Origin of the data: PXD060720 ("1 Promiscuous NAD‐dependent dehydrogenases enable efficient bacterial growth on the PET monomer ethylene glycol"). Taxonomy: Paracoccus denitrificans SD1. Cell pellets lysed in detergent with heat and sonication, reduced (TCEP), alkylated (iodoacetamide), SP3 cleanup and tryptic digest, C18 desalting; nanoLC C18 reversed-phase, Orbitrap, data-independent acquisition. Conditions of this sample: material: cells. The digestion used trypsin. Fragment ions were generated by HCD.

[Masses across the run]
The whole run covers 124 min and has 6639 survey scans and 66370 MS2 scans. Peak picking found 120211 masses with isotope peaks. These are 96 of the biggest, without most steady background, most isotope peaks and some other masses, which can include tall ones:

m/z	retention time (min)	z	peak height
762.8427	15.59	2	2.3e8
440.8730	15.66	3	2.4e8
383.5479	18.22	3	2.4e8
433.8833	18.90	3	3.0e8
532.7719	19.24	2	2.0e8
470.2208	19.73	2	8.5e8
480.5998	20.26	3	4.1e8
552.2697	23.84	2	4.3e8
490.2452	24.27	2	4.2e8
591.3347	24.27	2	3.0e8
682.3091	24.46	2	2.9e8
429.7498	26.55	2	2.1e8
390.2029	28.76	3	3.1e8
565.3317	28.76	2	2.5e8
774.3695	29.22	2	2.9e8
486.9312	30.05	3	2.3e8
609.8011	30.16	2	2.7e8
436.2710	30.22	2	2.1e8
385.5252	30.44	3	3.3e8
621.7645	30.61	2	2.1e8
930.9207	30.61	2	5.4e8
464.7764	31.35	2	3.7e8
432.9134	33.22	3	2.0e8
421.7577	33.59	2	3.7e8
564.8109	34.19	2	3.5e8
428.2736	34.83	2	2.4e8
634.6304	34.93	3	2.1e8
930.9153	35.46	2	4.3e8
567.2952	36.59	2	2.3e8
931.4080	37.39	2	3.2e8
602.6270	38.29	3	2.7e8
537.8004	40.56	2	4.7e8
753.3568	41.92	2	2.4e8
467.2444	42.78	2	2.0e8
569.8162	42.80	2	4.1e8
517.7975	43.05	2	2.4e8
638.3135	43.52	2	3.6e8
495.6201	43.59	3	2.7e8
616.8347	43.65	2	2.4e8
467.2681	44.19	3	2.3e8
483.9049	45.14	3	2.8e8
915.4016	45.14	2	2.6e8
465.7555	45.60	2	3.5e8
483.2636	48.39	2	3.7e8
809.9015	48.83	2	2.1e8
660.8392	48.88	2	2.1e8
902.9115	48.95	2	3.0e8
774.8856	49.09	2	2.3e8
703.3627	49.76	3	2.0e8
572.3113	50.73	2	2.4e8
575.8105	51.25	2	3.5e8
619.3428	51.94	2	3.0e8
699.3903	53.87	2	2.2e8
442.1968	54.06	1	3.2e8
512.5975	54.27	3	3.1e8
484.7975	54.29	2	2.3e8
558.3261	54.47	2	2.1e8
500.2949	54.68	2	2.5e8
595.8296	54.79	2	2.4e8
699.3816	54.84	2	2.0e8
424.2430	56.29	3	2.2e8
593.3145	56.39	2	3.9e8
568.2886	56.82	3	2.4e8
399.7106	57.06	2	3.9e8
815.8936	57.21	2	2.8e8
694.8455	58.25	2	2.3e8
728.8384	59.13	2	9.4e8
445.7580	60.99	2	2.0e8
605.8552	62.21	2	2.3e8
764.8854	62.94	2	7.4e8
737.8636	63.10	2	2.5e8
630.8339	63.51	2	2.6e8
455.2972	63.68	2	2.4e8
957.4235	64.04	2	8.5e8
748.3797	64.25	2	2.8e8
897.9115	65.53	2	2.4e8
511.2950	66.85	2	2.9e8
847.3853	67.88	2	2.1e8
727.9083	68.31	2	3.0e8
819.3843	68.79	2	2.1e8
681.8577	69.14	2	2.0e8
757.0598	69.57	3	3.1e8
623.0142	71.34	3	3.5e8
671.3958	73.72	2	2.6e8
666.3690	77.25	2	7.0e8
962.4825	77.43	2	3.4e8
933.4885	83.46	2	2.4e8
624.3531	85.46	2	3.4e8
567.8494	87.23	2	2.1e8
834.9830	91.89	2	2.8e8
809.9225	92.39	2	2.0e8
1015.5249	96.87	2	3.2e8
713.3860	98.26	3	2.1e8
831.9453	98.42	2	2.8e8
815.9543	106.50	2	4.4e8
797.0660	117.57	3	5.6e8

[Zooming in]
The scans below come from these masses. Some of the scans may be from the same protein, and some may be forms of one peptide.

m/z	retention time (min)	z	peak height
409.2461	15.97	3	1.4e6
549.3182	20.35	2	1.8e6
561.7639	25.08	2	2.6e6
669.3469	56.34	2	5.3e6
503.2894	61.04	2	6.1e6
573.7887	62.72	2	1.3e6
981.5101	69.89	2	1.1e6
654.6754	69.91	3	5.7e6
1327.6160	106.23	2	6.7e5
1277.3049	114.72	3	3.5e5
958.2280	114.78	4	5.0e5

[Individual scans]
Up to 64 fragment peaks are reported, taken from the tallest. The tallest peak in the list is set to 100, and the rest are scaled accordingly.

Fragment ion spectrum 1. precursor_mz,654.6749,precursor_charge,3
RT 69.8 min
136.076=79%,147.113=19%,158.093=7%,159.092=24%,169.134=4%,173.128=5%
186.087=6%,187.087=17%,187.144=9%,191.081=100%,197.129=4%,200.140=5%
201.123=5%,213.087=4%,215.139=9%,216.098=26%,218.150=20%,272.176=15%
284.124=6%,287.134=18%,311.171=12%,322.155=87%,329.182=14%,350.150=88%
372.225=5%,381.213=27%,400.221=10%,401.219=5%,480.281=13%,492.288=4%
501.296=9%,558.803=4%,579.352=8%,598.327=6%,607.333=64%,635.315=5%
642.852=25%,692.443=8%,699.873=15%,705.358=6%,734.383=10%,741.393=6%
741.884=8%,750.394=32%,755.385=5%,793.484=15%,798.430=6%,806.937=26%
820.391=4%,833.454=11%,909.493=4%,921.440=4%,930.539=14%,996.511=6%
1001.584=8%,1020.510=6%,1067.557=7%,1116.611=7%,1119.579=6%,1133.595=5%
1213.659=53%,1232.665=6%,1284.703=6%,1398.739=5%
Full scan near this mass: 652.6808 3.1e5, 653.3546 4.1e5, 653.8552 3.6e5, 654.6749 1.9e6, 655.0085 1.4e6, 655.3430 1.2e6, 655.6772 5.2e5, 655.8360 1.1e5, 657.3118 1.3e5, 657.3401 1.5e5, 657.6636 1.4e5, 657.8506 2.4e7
Matched peaks: {"136.076": "imm. Y", "147.113": "y1", "158.093": "internal-NA-CO", "159.092": "imm. W", "186.087": "internal-NA", "187.144": "internal-IT-CO", "197.129": "internal-IT-H2O", "200.140": "y2-H2O", "201.123": "y2-NH3", "213.087": "internal-PD", "215.139": "internal-IT", "216.098": "internal-TN", "218.150": "y2", "284.124": "internal-APD", "287.134": "internal-TNA", "311.171": "internal-ITN-H2O", "322.155": "a2", "329.182": "internal-ITN", "350.150": "b2", "381.213": "y3", "400.221": "internal-ITNA", "401.219": "internal-WIT", "480.281": "y4", "492.288": "y9-H2O^2", "501.296": "y9^2", "558.803": "y10^2", "579.352": "y5", "598.327": "y11-H2O^2", "607.333": "y11^2", "635.315": "internal-PDAHTL", "642.852": "y12^2", "692.443": "y6", "699.873": "y13^2", "741.393": "y14-H2O^2", "741.884": "b13^2", "750.394": "y14^2", "793.484": "y7", "798.430": "y15-NH3^2", "806.937": "y15^2", "930.539": "y8", "1001.584": "y9", "1116.611": "y10", "1213.659": "y11", "1284.703": "y12", "1398.739": "y13"}
Best candidate: YWITNAPDAHTLVVYAK, probability 99%

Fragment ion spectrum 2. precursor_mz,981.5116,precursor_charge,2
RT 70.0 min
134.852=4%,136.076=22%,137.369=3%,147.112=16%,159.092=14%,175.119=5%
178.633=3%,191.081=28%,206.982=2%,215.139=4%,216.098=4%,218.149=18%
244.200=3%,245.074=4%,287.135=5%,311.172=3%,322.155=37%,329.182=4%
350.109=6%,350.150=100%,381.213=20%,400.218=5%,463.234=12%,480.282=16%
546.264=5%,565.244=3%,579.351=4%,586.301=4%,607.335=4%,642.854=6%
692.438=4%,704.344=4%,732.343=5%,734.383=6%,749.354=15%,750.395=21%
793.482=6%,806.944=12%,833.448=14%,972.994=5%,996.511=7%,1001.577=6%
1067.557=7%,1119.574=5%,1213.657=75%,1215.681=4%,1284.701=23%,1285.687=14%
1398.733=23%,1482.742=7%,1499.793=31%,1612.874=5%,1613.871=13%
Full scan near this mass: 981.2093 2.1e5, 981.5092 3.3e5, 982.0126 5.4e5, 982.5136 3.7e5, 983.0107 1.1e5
The same neutral mass as scan 1, at another charge and at about the same time. The peaks in common include scan 1's y9, y11, y11^2, y12, y12^2, y13, y14^2 and y15^2.
Matched peaks: {"136.076": "imm. Y", "147.112": "y1", "159.092": "imm. W", "215.139": "internal-IT", "216.098": "internal-TN", "218.149": "y2", "287.135": "internal-TNA", "311.172": "internal-ITN-H2O", "322.155": "a2", "329.182": "internal-ITN", "350.150": "b2", "381.213": "y3", "400.218": "internal-ITNA", "463.234": "b3", "480.282": "y4", "546.264": "b4-H2O", "579.351": "y5", "607.335": "y11^2", "642.854": "y12^2", "692.438": "y6", "732.343": "b6-NH3", "749.354": "b6", "750.395": "y14^2", "793.482": "y7", "806.944": "y15^2", "972.994": "prec-NH3^2", "1001.577": "y9", "1213.657": "y11", "1284.701": "y12", "1398.733": "y13", "1482.742": "b13", "1499.793": "y14", "1612.874": "y15"}
Best candidate: YWITNAPDAHTLVVYAK, probability 99%

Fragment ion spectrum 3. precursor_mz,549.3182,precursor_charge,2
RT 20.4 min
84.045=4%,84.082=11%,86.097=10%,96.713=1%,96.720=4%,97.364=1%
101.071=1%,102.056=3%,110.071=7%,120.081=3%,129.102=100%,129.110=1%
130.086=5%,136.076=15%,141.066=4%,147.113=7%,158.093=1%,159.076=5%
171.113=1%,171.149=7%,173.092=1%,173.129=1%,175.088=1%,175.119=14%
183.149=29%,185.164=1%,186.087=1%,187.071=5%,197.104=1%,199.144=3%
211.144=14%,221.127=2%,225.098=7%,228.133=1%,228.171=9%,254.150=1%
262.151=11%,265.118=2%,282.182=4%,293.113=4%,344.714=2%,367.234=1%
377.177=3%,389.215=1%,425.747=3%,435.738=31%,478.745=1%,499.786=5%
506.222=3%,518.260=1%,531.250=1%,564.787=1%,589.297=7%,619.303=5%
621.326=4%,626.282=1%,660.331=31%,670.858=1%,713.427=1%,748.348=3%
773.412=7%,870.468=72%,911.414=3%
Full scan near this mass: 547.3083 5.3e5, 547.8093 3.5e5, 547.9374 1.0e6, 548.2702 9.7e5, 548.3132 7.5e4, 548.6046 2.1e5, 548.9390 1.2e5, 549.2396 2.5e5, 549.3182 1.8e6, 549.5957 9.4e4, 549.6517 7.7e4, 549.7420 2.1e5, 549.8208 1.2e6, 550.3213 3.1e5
Matched peaks: {"84.045": "imm. E-H2O", "84.082": "imm. K-NH3", "86.097": "imm. L/I", "102.056": "imm. E", "158.093": "y1-NH3", "175.119": "y1", "211.144": "b2-NH3", "228.171": "b2", "282.182": "b6-NH3^2", "389.215": "y3", "435.738": "y8^2", "499.786": "y9^2", "518.260": "y4", "589.297": "y5", "660.331": "y6", "773.412": "y7", "870.468": "y8"}
Best candidate: VKPIAAEVDR, probability 99%

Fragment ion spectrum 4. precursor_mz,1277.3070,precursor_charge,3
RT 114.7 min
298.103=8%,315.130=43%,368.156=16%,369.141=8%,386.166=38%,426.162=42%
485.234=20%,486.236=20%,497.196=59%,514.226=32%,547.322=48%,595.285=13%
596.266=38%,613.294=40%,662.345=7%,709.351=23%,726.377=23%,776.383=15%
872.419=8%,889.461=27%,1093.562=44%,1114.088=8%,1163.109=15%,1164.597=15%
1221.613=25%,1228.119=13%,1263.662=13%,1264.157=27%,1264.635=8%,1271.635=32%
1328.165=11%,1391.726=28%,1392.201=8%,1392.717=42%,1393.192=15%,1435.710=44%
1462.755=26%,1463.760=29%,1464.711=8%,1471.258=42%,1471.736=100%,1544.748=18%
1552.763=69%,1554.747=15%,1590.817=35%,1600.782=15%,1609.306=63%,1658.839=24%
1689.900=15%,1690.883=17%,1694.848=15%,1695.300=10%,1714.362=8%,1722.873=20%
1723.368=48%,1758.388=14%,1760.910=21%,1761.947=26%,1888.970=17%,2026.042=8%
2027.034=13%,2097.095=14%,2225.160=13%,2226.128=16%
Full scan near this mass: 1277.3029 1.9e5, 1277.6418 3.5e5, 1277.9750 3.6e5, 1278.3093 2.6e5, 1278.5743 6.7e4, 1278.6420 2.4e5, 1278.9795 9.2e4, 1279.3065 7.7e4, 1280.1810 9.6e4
Matched peaks: {"298.103": "b3-NH3", "315.130": "b3", "368.156": "b4-H2O", "369.141": "b4-NH3", "386.166": "b4", "426.162": "b5-NH3", "497.196": "b6-NH3", "514.226": "b6", "547.322": "y5", "595.285": "b7-H2O", "596.266": "b7-NH3", "613.294": "b7", "662.345": "y6", "709.351": "b8-NH3", "726.377": "b8", "776.383": "y7", "872.419": "b9-NH3", "889.461": "y8", "1093.562": "y10", "1164.597": "y11", "1221.613": "y12", "1228.119": "y24^2", "1263.662": "y25^2", "1264.157": "y25^2 iso1", "1271.635": "prec-NH3^3", "1391.726": "y14", "1392.201": "y27^2", "1392.717": "y14 iso1", "1435.710": "y28^2", "1462.755": "y15", "1463.760": "y15 iso1", "1552.763": "y30^2", "1590.817": "y16", "1600.782": "y31-NH3^2", "1609.306": "y31^2", "1658.839": "y32^2", "1689.900": "y17", "1714.362": "y34-NH3^2", "1722.873": "y34^2", "1723.368": "y34^2 iso1", "1758.388": "y35^2", "1760.910": "y18", "1888.970": "y19", "2026.042": "y20", "2027.034": "y20 iso1", "2097.095": "y21", "2225.160": "y22"}
Best candidate: QDAAGAVLYASEQAMVQAHQAVQALGGAGFLNDSVVSR, probability 99%

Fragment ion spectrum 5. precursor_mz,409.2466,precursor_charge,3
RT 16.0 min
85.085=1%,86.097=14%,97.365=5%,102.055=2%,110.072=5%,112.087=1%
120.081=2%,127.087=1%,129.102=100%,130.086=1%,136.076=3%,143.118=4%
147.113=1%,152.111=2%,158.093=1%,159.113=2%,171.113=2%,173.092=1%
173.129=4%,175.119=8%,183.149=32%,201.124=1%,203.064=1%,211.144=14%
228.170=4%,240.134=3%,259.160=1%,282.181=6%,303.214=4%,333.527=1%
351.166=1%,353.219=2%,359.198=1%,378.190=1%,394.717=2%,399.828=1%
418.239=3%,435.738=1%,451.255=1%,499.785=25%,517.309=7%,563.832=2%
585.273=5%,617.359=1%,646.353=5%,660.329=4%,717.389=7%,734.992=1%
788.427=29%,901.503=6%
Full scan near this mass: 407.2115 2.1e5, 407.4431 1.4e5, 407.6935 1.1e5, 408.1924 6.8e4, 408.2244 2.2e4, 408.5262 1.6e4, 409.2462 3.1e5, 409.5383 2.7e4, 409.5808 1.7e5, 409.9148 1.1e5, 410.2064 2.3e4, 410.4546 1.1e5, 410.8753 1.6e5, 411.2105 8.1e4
Relative to scan 3, the neutral mass is about 128.10 Da heavier. Recurring here: that scan's b2. Moved by the same mass: scan 3's y1 to 303.214 (y2 here), y3 to 517.309 (y4 here), y4 to 646.353 (y5 here), y5 to 717.389 (y6 here), y6 to 788.427 (y7 here).
Matched peaks: {"86.097": "imm. L/I", "102.055": "imm. E", "112.087": "imm. R-NH3", "129.102": "y1-H2O", "130.086": "y1-NH3", "147.113": "y1", "152.111": "y2^2", "211.144": "b2-NH3", "228.170": "b2", "259.160": "y4^2", "282.181": "b6-NH3^2", "303.214": "y2", "333.527": "y9^3", "353.219": "internal-PIAA", "359.198": "y6^2", "394.717": "y7^2", "418.239": "y3", "451.255": "y8^2", "499.785": "y9^2", "517.309": "y4", "563.832": "y10^2", "646.353": "y5", "717.389": "y6", "788.427": "y7", "901.503": "y8"}
Best candidate: VKPIAAEVDRK, probability 99%

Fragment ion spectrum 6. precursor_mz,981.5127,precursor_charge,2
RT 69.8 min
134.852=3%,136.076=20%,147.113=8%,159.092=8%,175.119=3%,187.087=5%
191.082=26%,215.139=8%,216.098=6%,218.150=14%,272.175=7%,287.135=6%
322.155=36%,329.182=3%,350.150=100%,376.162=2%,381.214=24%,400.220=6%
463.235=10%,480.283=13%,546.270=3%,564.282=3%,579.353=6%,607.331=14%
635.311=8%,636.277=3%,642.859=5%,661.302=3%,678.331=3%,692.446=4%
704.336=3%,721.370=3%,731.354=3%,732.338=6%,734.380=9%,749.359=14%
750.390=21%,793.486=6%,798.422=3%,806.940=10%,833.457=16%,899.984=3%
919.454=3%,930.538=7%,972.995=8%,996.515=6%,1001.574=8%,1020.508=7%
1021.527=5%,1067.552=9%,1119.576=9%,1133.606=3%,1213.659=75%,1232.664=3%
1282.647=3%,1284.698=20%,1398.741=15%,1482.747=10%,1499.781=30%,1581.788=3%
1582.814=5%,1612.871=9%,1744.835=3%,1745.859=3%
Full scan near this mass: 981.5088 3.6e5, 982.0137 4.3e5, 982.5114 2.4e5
Same precursor as scan 2 and at about the same time. The peaks in common include that scan's y11^2, y12, y12^2, y13, y14, y14^2, y15 and y15^2.
Matched peaks: {"136.076": "imm. Y", "147.113": "y1", "159.092": "imm. W", "215.139": "internal-IT", "216.098": "internal-TN", "218.150": "y2", "287.135": "internal-TNA", "322.155": "a2", "329.182": "internal-ITN", "350.150": "b2", "381.214": "y3", "400.220": "internal-ITNA", "463.235": "b3", "480.283": "y4", "546.270": "b4-H2O", "564.282": "b4", "579.353": "y5", "607.331": "y11^2", "635.311": "internal-PDAHTL", "642.859": "y12^2", "661.302": "b5-NH3", "678.331": "b5", "692.446": "y6", "721.370": "a6", "731.354": "b6-H2O", "732.338": "b6-NH3", "749.359": "b6", "750.390": "y14^2", "793.486": "y7", "798.422": "y15-NH3^2", "806.940": "y15^2", "899.984": "y16^2", "930.538": "y8", "972.995": "prec-NH3^2", "1001.574": "y9", "1213.659": "y11", "1284.698": "y12", "1398.741": "y13", "1482.747": "b13", "1499.781": "y14", "1581.788": "b14", "1612.871": "y15"}
Best candidate: YWITNAPDAHTLVVYAK, probability 99%

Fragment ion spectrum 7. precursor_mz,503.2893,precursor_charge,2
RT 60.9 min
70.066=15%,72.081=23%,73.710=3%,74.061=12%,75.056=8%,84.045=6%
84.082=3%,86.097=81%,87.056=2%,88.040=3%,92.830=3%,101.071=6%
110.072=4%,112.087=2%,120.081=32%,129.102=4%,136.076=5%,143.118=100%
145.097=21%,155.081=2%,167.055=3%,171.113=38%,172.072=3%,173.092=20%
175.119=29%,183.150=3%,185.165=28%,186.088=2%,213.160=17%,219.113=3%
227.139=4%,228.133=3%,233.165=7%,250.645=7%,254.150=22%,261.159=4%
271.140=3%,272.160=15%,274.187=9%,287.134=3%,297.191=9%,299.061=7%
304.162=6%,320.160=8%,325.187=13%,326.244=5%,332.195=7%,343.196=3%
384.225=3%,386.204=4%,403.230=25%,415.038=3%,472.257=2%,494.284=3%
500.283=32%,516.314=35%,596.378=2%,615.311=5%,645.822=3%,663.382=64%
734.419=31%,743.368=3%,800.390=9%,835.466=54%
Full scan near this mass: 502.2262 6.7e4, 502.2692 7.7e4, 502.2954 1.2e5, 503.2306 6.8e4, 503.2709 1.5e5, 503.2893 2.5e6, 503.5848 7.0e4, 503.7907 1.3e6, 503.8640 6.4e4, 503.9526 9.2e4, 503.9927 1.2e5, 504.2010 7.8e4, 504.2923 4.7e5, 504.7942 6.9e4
Matched peaks: {"72.081": "imm. V", "74.061": "imm. T", "84.045": "imm. E-H2O", "86.097": "imm. L/I", "112.087": "imm. R-NH3", "120.081": "imm. F", "143.118": "a2", "145.097": "internal-TA-CO", "155.081": "internal-TA-H2O", "171.113": "b2", "173.092": "internal-TA", "175.119": "y1", "219.113": "internal-AF", "233.165": "internal-FI-CO", "254.150": "b3-H2O", "261.159": "internal-FI", "272.160": "b3", "287.134": "y2-NH3", "304.162": "y2", "320.160": "internal-TAF", "325.187": "b4-H2O", "332.195": "y5^2", "343.196": "b4", "386.204": "y3-NH3", "403.230": "y3", "472.257": "b5-H2O", "494.284": "prec-H2O^2", "516.314": "y4", "663.382": "y5", "734.419": "y6", "835.466": "y7"}
Best candidate: GITAFIVER, probability 99%
Further peaks fit a co-eluting peptide: VILVGNLGQDPEVR (3+), giving b2 213.160, y2 274.187, b3 326.244, y4 500.283, b6 596.378, y5 615.311, y6 743.368, y7 800.390

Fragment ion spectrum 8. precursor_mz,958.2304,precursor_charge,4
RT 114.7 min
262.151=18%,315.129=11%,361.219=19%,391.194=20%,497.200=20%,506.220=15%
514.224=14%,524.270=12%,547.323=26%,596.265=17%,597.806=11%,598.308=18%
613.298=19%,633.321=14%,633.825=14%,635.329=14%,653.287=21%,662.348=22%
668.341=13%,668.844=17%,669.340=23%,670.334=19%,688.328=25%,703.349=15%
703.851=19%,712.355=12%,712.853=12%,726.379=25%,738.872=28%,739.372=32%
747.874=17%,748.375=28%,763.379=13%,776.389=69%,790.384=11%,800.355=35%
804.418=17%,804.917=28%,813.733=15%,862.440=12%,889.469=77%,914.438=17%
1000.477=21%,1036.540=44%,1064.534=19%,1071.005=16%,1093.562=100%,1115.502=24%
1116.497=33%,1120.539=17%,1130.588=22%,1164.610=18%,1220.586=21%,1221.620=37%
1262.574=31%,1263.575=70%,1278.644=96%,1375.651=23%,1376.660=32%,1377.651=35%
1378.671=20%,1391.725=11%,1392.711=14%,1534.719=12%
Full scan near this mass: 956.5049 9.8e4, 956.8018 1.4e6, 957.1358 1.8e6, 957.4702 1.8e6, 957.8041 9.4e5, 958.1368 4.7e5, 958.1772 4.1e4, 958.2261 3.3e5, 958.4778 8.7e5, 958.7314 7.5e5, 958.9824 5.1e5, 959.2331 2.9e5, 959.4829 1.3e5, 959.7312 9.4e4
The same neutral mass as scan 4, in a different charge state and at about the same time. Recurring here: scan 4's y5, y6, y7, y8, y10, y11, y12 and y14.
Matched peaks: {"262.151": "y2", "315.129": "b3", "361.219": "y3", "497.200": "b6-NH3", "514.224": "b6", "547.323": "y5", "596.265": "b7-NH3", "613.298": "b7", "662.348": "y6", "726.379": "b8", "776.389": "y7", "889.469": "y8", "1036.540": "y9", "1071.005": "b21^2", "1093.562": "y10", "1120.539": "b22^2", "1164.610": "y11", "1221.620": "y12", "1278.644": "y13", "1375.651": "b14", "1376.660": "b14 iso1", "1391.725": "y14"}
Best candidate: QDAAGAVLYASEQAMVQAHQAVQALGGAGFLNDSVVSR, probability 99%
Further peaks fit a co-eluting peptide: VMRPGEPPTVEAASALFDSLFFDSER (3+), giving y3 391.194, y4 506.220, y5 653.287, b6 670.334, y6 800.355, y8 1000.477, y9 1115.502, y10 1262.574

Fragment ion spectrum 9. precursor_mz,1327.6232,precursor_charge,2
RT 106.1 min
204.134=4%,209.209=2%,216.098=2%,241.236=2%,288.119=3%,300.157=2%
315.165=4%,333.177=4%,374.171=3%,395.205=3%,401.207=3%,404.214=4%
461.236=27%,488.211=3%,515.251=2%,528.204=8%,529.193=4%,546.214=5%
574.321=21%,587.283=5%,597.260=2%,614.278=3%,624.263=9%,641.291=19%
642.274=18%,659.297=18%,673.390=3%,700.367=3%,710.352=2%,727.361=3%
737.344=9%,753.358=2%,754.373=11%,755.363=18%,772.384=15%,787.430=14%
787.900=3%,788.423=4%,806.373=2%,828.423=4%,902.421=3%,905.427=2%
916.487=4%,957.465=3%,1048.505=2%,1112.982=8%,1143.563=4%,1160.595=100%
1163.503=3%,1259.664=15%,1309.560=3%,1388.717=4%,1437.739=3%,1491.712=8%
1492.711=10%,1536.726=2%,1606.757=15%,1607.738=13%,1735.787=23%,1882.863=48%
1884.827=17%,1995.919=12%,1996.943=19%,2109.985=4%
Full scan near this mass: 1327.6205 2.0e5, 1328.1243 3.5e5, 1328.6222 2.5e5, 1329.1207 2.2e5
Matched peaks: {"204.134": "y2", "216.098": "internal-NT", "288.119": "internal-TGE", "300.157": "internal-GEL", "315.165": "y3-H2O", "333.177": "y3", "374.171": "internal-PFE", "404.214": "y4", "461.236": "y5", "488.211": "internal-PFEN", "528.204": "b6-H2O", "529.193": "b6-NH3", "546.214": "b6", "574.321": "y6", "587.283": "internal-PFENV", "641.291": "b7-H2O", "642.274": "b7-NH3", "659.297": "b7", "673.390": "y7", "700.367": "internal-PFENVL", "754.373": "b8-H2O", "755.363": "b8-NH3", "772.384": "b8", "787.430": "y8", "902.421": "b9-NH3", "916.487": "y9", "1048.505": "b10", "1143.563": "y11-NH3", "1160.595": "y11", "1259.664": "y12", "1388.717": "y13", "1491.712": "y14", "1492.711": "y14 iso1", "1606.757": "y15", "1735.787": "y16", "1882.863": "y17", "1995.919": "y18"}
Best candidate: GSNTGELIFEDCEVPFENVLGAEGK, probability 90%

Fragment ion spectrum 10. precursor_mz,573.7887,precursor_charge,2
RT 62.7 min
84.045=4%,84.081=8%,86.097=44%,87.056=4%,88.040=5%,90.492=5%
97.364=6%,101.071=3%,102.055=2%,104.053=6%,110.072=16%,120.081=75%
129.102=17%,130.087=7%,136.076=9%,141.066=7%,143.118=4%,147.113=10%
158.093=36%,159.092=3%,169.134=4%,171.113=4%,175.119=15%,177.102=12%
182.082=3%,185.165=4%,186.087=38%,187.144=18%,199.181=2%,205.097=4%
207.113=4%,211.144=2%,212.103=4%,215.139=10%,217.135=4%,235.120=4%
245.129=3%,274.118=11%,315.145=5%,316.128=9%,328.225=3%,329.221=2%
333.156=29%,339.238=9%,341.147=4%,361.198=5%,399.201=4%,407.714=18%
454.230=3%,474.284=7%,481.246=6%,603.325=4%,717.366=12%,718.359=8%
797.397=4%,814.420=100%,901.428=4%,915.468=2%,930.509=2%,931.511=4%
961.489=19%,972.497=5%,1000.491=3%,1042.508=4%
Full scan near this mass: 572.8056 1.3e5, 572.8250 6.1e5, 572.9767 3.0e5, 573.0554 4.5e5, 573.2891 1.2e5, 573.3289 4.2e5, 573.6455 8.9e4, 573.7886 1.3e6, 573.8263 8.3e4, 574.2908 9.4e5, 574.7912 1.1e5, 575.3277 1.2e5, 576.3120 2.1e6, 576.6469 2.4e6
Matched peaks: {"84.045": "imm. E-H2O", "86.097": "imm. L/I", "87.056": "a1", "102.055": "imm. E", "120.081": "imm. F", "158.093": "a2", "159.092": "imm. W", "175.119": "y1", "186.087": "b2", "212.103": "internal-PN", "217.135": "internal-FP-CO", "245.129": "internal-FP", "315.145": "b3-H2O", "316.128": "b3-NH3", "333.156": "b3", "341.147": "internal-PNE", "361.198": "y2", "399.201": "y6-NH3^2", "407.714": "y6^2", "454.230": "internal-PNEL", "474.284": "y3", "481.246": "y7^2", "603.325": "y4", "717.366": "y5", "797.397": "y6-NH3", "814.420": "y6", "961.489": "y7"}
Best candidate: NAFPNELWR, probability 99%

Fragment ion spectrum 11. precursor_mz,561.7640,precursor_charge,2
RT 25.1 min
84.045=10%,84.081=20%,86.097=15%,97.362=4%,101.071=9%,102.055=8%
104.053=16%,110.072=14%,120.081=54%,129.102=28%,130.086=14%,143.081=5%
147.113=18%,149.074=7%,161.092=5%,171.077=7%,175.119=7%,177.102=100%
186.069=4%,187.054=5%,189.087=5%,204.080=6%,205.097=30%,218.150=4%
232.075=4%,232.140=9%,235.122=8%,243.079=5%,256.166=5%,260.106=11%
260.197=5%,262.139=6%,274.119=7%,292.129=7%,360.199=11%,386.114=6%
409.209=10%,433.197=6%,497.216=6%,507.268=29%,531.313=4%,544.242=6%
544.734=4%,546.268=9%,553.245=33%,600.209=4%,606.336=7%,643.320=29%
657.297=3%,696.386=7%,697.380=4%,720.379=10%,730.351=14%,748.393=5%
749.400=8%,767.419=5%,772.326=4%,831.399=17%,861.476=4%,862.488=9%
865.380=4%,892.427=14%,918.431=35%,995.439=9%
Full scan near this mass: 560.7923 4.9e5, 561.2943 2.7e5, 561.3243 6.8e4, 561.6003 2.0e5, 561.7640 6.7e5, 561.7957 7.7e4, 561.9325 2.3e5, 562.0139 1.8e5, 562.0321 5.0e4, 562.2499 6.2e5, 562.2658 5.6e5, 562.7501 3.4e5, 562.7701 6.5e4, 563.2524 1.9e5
Matched peaks: {"84.081": "imm. K-NH3", "110.072": "imm. H", "120.081": "imm. F", "129.102": "y1-H2O", "130.086": "y1-NH3", "147.113": "y1", "161.092": "internal-ST-CO", "171.077": "internal-ST-H2O", "177.102": "a2", "189.087": "internal-ST", "205.097": "b2", "262.139": "y2", "274.119": "b3-H2O", "292.129": "b3", "409.209": "y3", "497.216": "internal-PHFD", "546.268": "y4", "643.320": "y5", "730.351": "y6", "831.399": "y7", "918.431": "y8"}
Best candidate: GFSTSPHFDK, probability 99%

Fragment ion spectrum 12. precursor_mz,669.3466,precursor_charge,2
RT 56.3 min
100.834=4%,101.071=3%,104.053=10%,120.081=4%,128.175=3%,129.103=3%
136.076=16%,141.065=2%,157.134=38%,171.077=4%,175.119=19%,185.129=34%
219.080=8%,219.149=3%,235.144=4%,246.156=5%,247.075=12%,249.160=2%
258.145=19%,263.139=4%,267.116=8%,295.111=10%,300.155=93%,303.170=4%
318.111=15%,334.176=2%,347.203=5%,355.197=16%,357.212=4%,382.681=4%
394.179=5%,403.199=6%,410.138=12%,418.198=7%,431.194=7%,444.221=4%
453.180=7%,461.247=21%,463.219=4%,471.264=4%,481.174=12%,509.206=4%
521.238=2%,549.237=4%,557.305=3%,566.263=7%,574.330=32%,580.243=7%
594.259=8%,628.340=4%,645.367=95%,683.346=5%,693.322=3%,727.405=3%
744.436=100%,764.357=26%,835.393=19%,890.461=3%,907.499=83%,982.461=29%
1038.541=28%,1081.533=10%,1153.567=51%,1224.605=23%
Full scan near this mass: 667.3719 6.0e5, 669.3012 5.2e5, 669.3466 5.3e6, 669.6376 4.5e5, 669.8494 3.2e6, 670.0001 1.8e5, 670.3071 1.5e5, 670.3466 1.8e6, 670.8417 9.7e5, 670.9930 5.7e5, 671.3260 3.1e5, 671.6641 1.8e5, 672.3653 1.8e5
Matched peaks: {"104.053": "imm. M", "136.076": "imm. Y", "157.134": "a2", "175.119": "y1", "185.129": "b2", "219.080": "internal-DM-CO", "235.144": "internal-YV-CO", "246.156": "y2", "247.075": "internal-DM", "263.139": "internal-YV", "267.116": "internal-MY-CO", "295.111": "internal-MY", "300.155": "b3", "318.111": "internal-ADM", "334.176": "internal-YVA", "347.203": "y3", "394.179": "internal-MYV", "403.199": "a4", "410.138": "internal-DMY", "431.194": "b4", "444.221": "y4-NH3", "461.247": "y4", "481.174": "internal-ADMY", "509.206": "internal-DMYV", "557.305": "y5-NH3", "566.263": "a5", "574.330": "y5", "594.259": "b5", "628.340": "y6-NH3", "645.367": "y6", "693.322": "b6", "727.405": "y7-NH3", "744.436": "y7", "764.357": "b7", "907.499": "y8", "1038.541": "y9", "1153.567": "y10", "1224.605": "y11"}
Best candidate: IADMYVALNTAR, probability 99%
Further peaks fit a co-eluting peptide: SGIVFAPEYAER (2+), giving b3 258.145, b4 357.212, y7 835.393, y8 982.461, y9 1081.533

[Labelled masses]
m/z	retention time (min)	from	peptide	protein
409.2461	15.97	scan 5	VKPIAAEVDRK	Isovaleryl-CoA dehydrogenase, mitochondrial (A1B856)
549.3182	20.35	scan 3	VKPIAAEVDR	Isovaleryl-CoA dehydrogenase, mitochondrial (A1B856)
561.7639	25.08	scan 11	GFSTSPHFDK	Isovaleryl-CoA dehydrogenase, mitochondrial (A1B856)
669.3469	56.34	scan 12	IADMYVALNTAR	Isovaleryl-CoA dehydrogenase, mitochondrial (A1B856)
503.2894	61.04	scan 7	GITAFIVER	Isovaleryl-CoA dehydrogenase, mitochondrial (A1B856)
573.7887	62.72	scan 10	NAFPNELWR	Isovaleryl-CoA dehydrogenase, mitochondrial (A1B856)
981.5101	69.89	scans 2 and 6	YWITNAPDAHTLVVYAK	Isovaleryl-CoA dehydrogenase, mitochondrial (A1B856)
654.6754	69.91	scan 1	YWITNAPDAHTLVVYAK	Isovaleryl-CoA dehydrogenase, mitochondrial (A1B856)
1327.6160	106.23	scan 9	GSNTGELIFEDCEVPFENVLGAEGK	Isovaleryl-CoA dehydrogenase, mitochondrial (A1B856)
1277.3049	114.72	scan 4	QDAAGAVLYASEQAMVQAHQAVQALGGAGFLNDSVVSR	Isovaleryl-CoA dehydrogenase, mitochondrial (A1B856)
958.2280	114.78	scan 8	QDAAGAVLYASEQAMVQAHQAVQALGGAGFLNDSVVSR	Isovaleryl-CoA dehydrogenase, mitochondrial (A1B856)

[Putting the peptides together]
- Scans 1, 2, 3, 4, 5, 6, 7, 8, 9, 10, 11 and 12: 9 peptides of Isovaleryl-CoA dehydrogenase, mitochondrial (Pden_3633, A1B856). These scans cover residues 29-48, 160-176, 185-193, 197-206, 211-235, 290-301 and 319-356 of its 386 residues.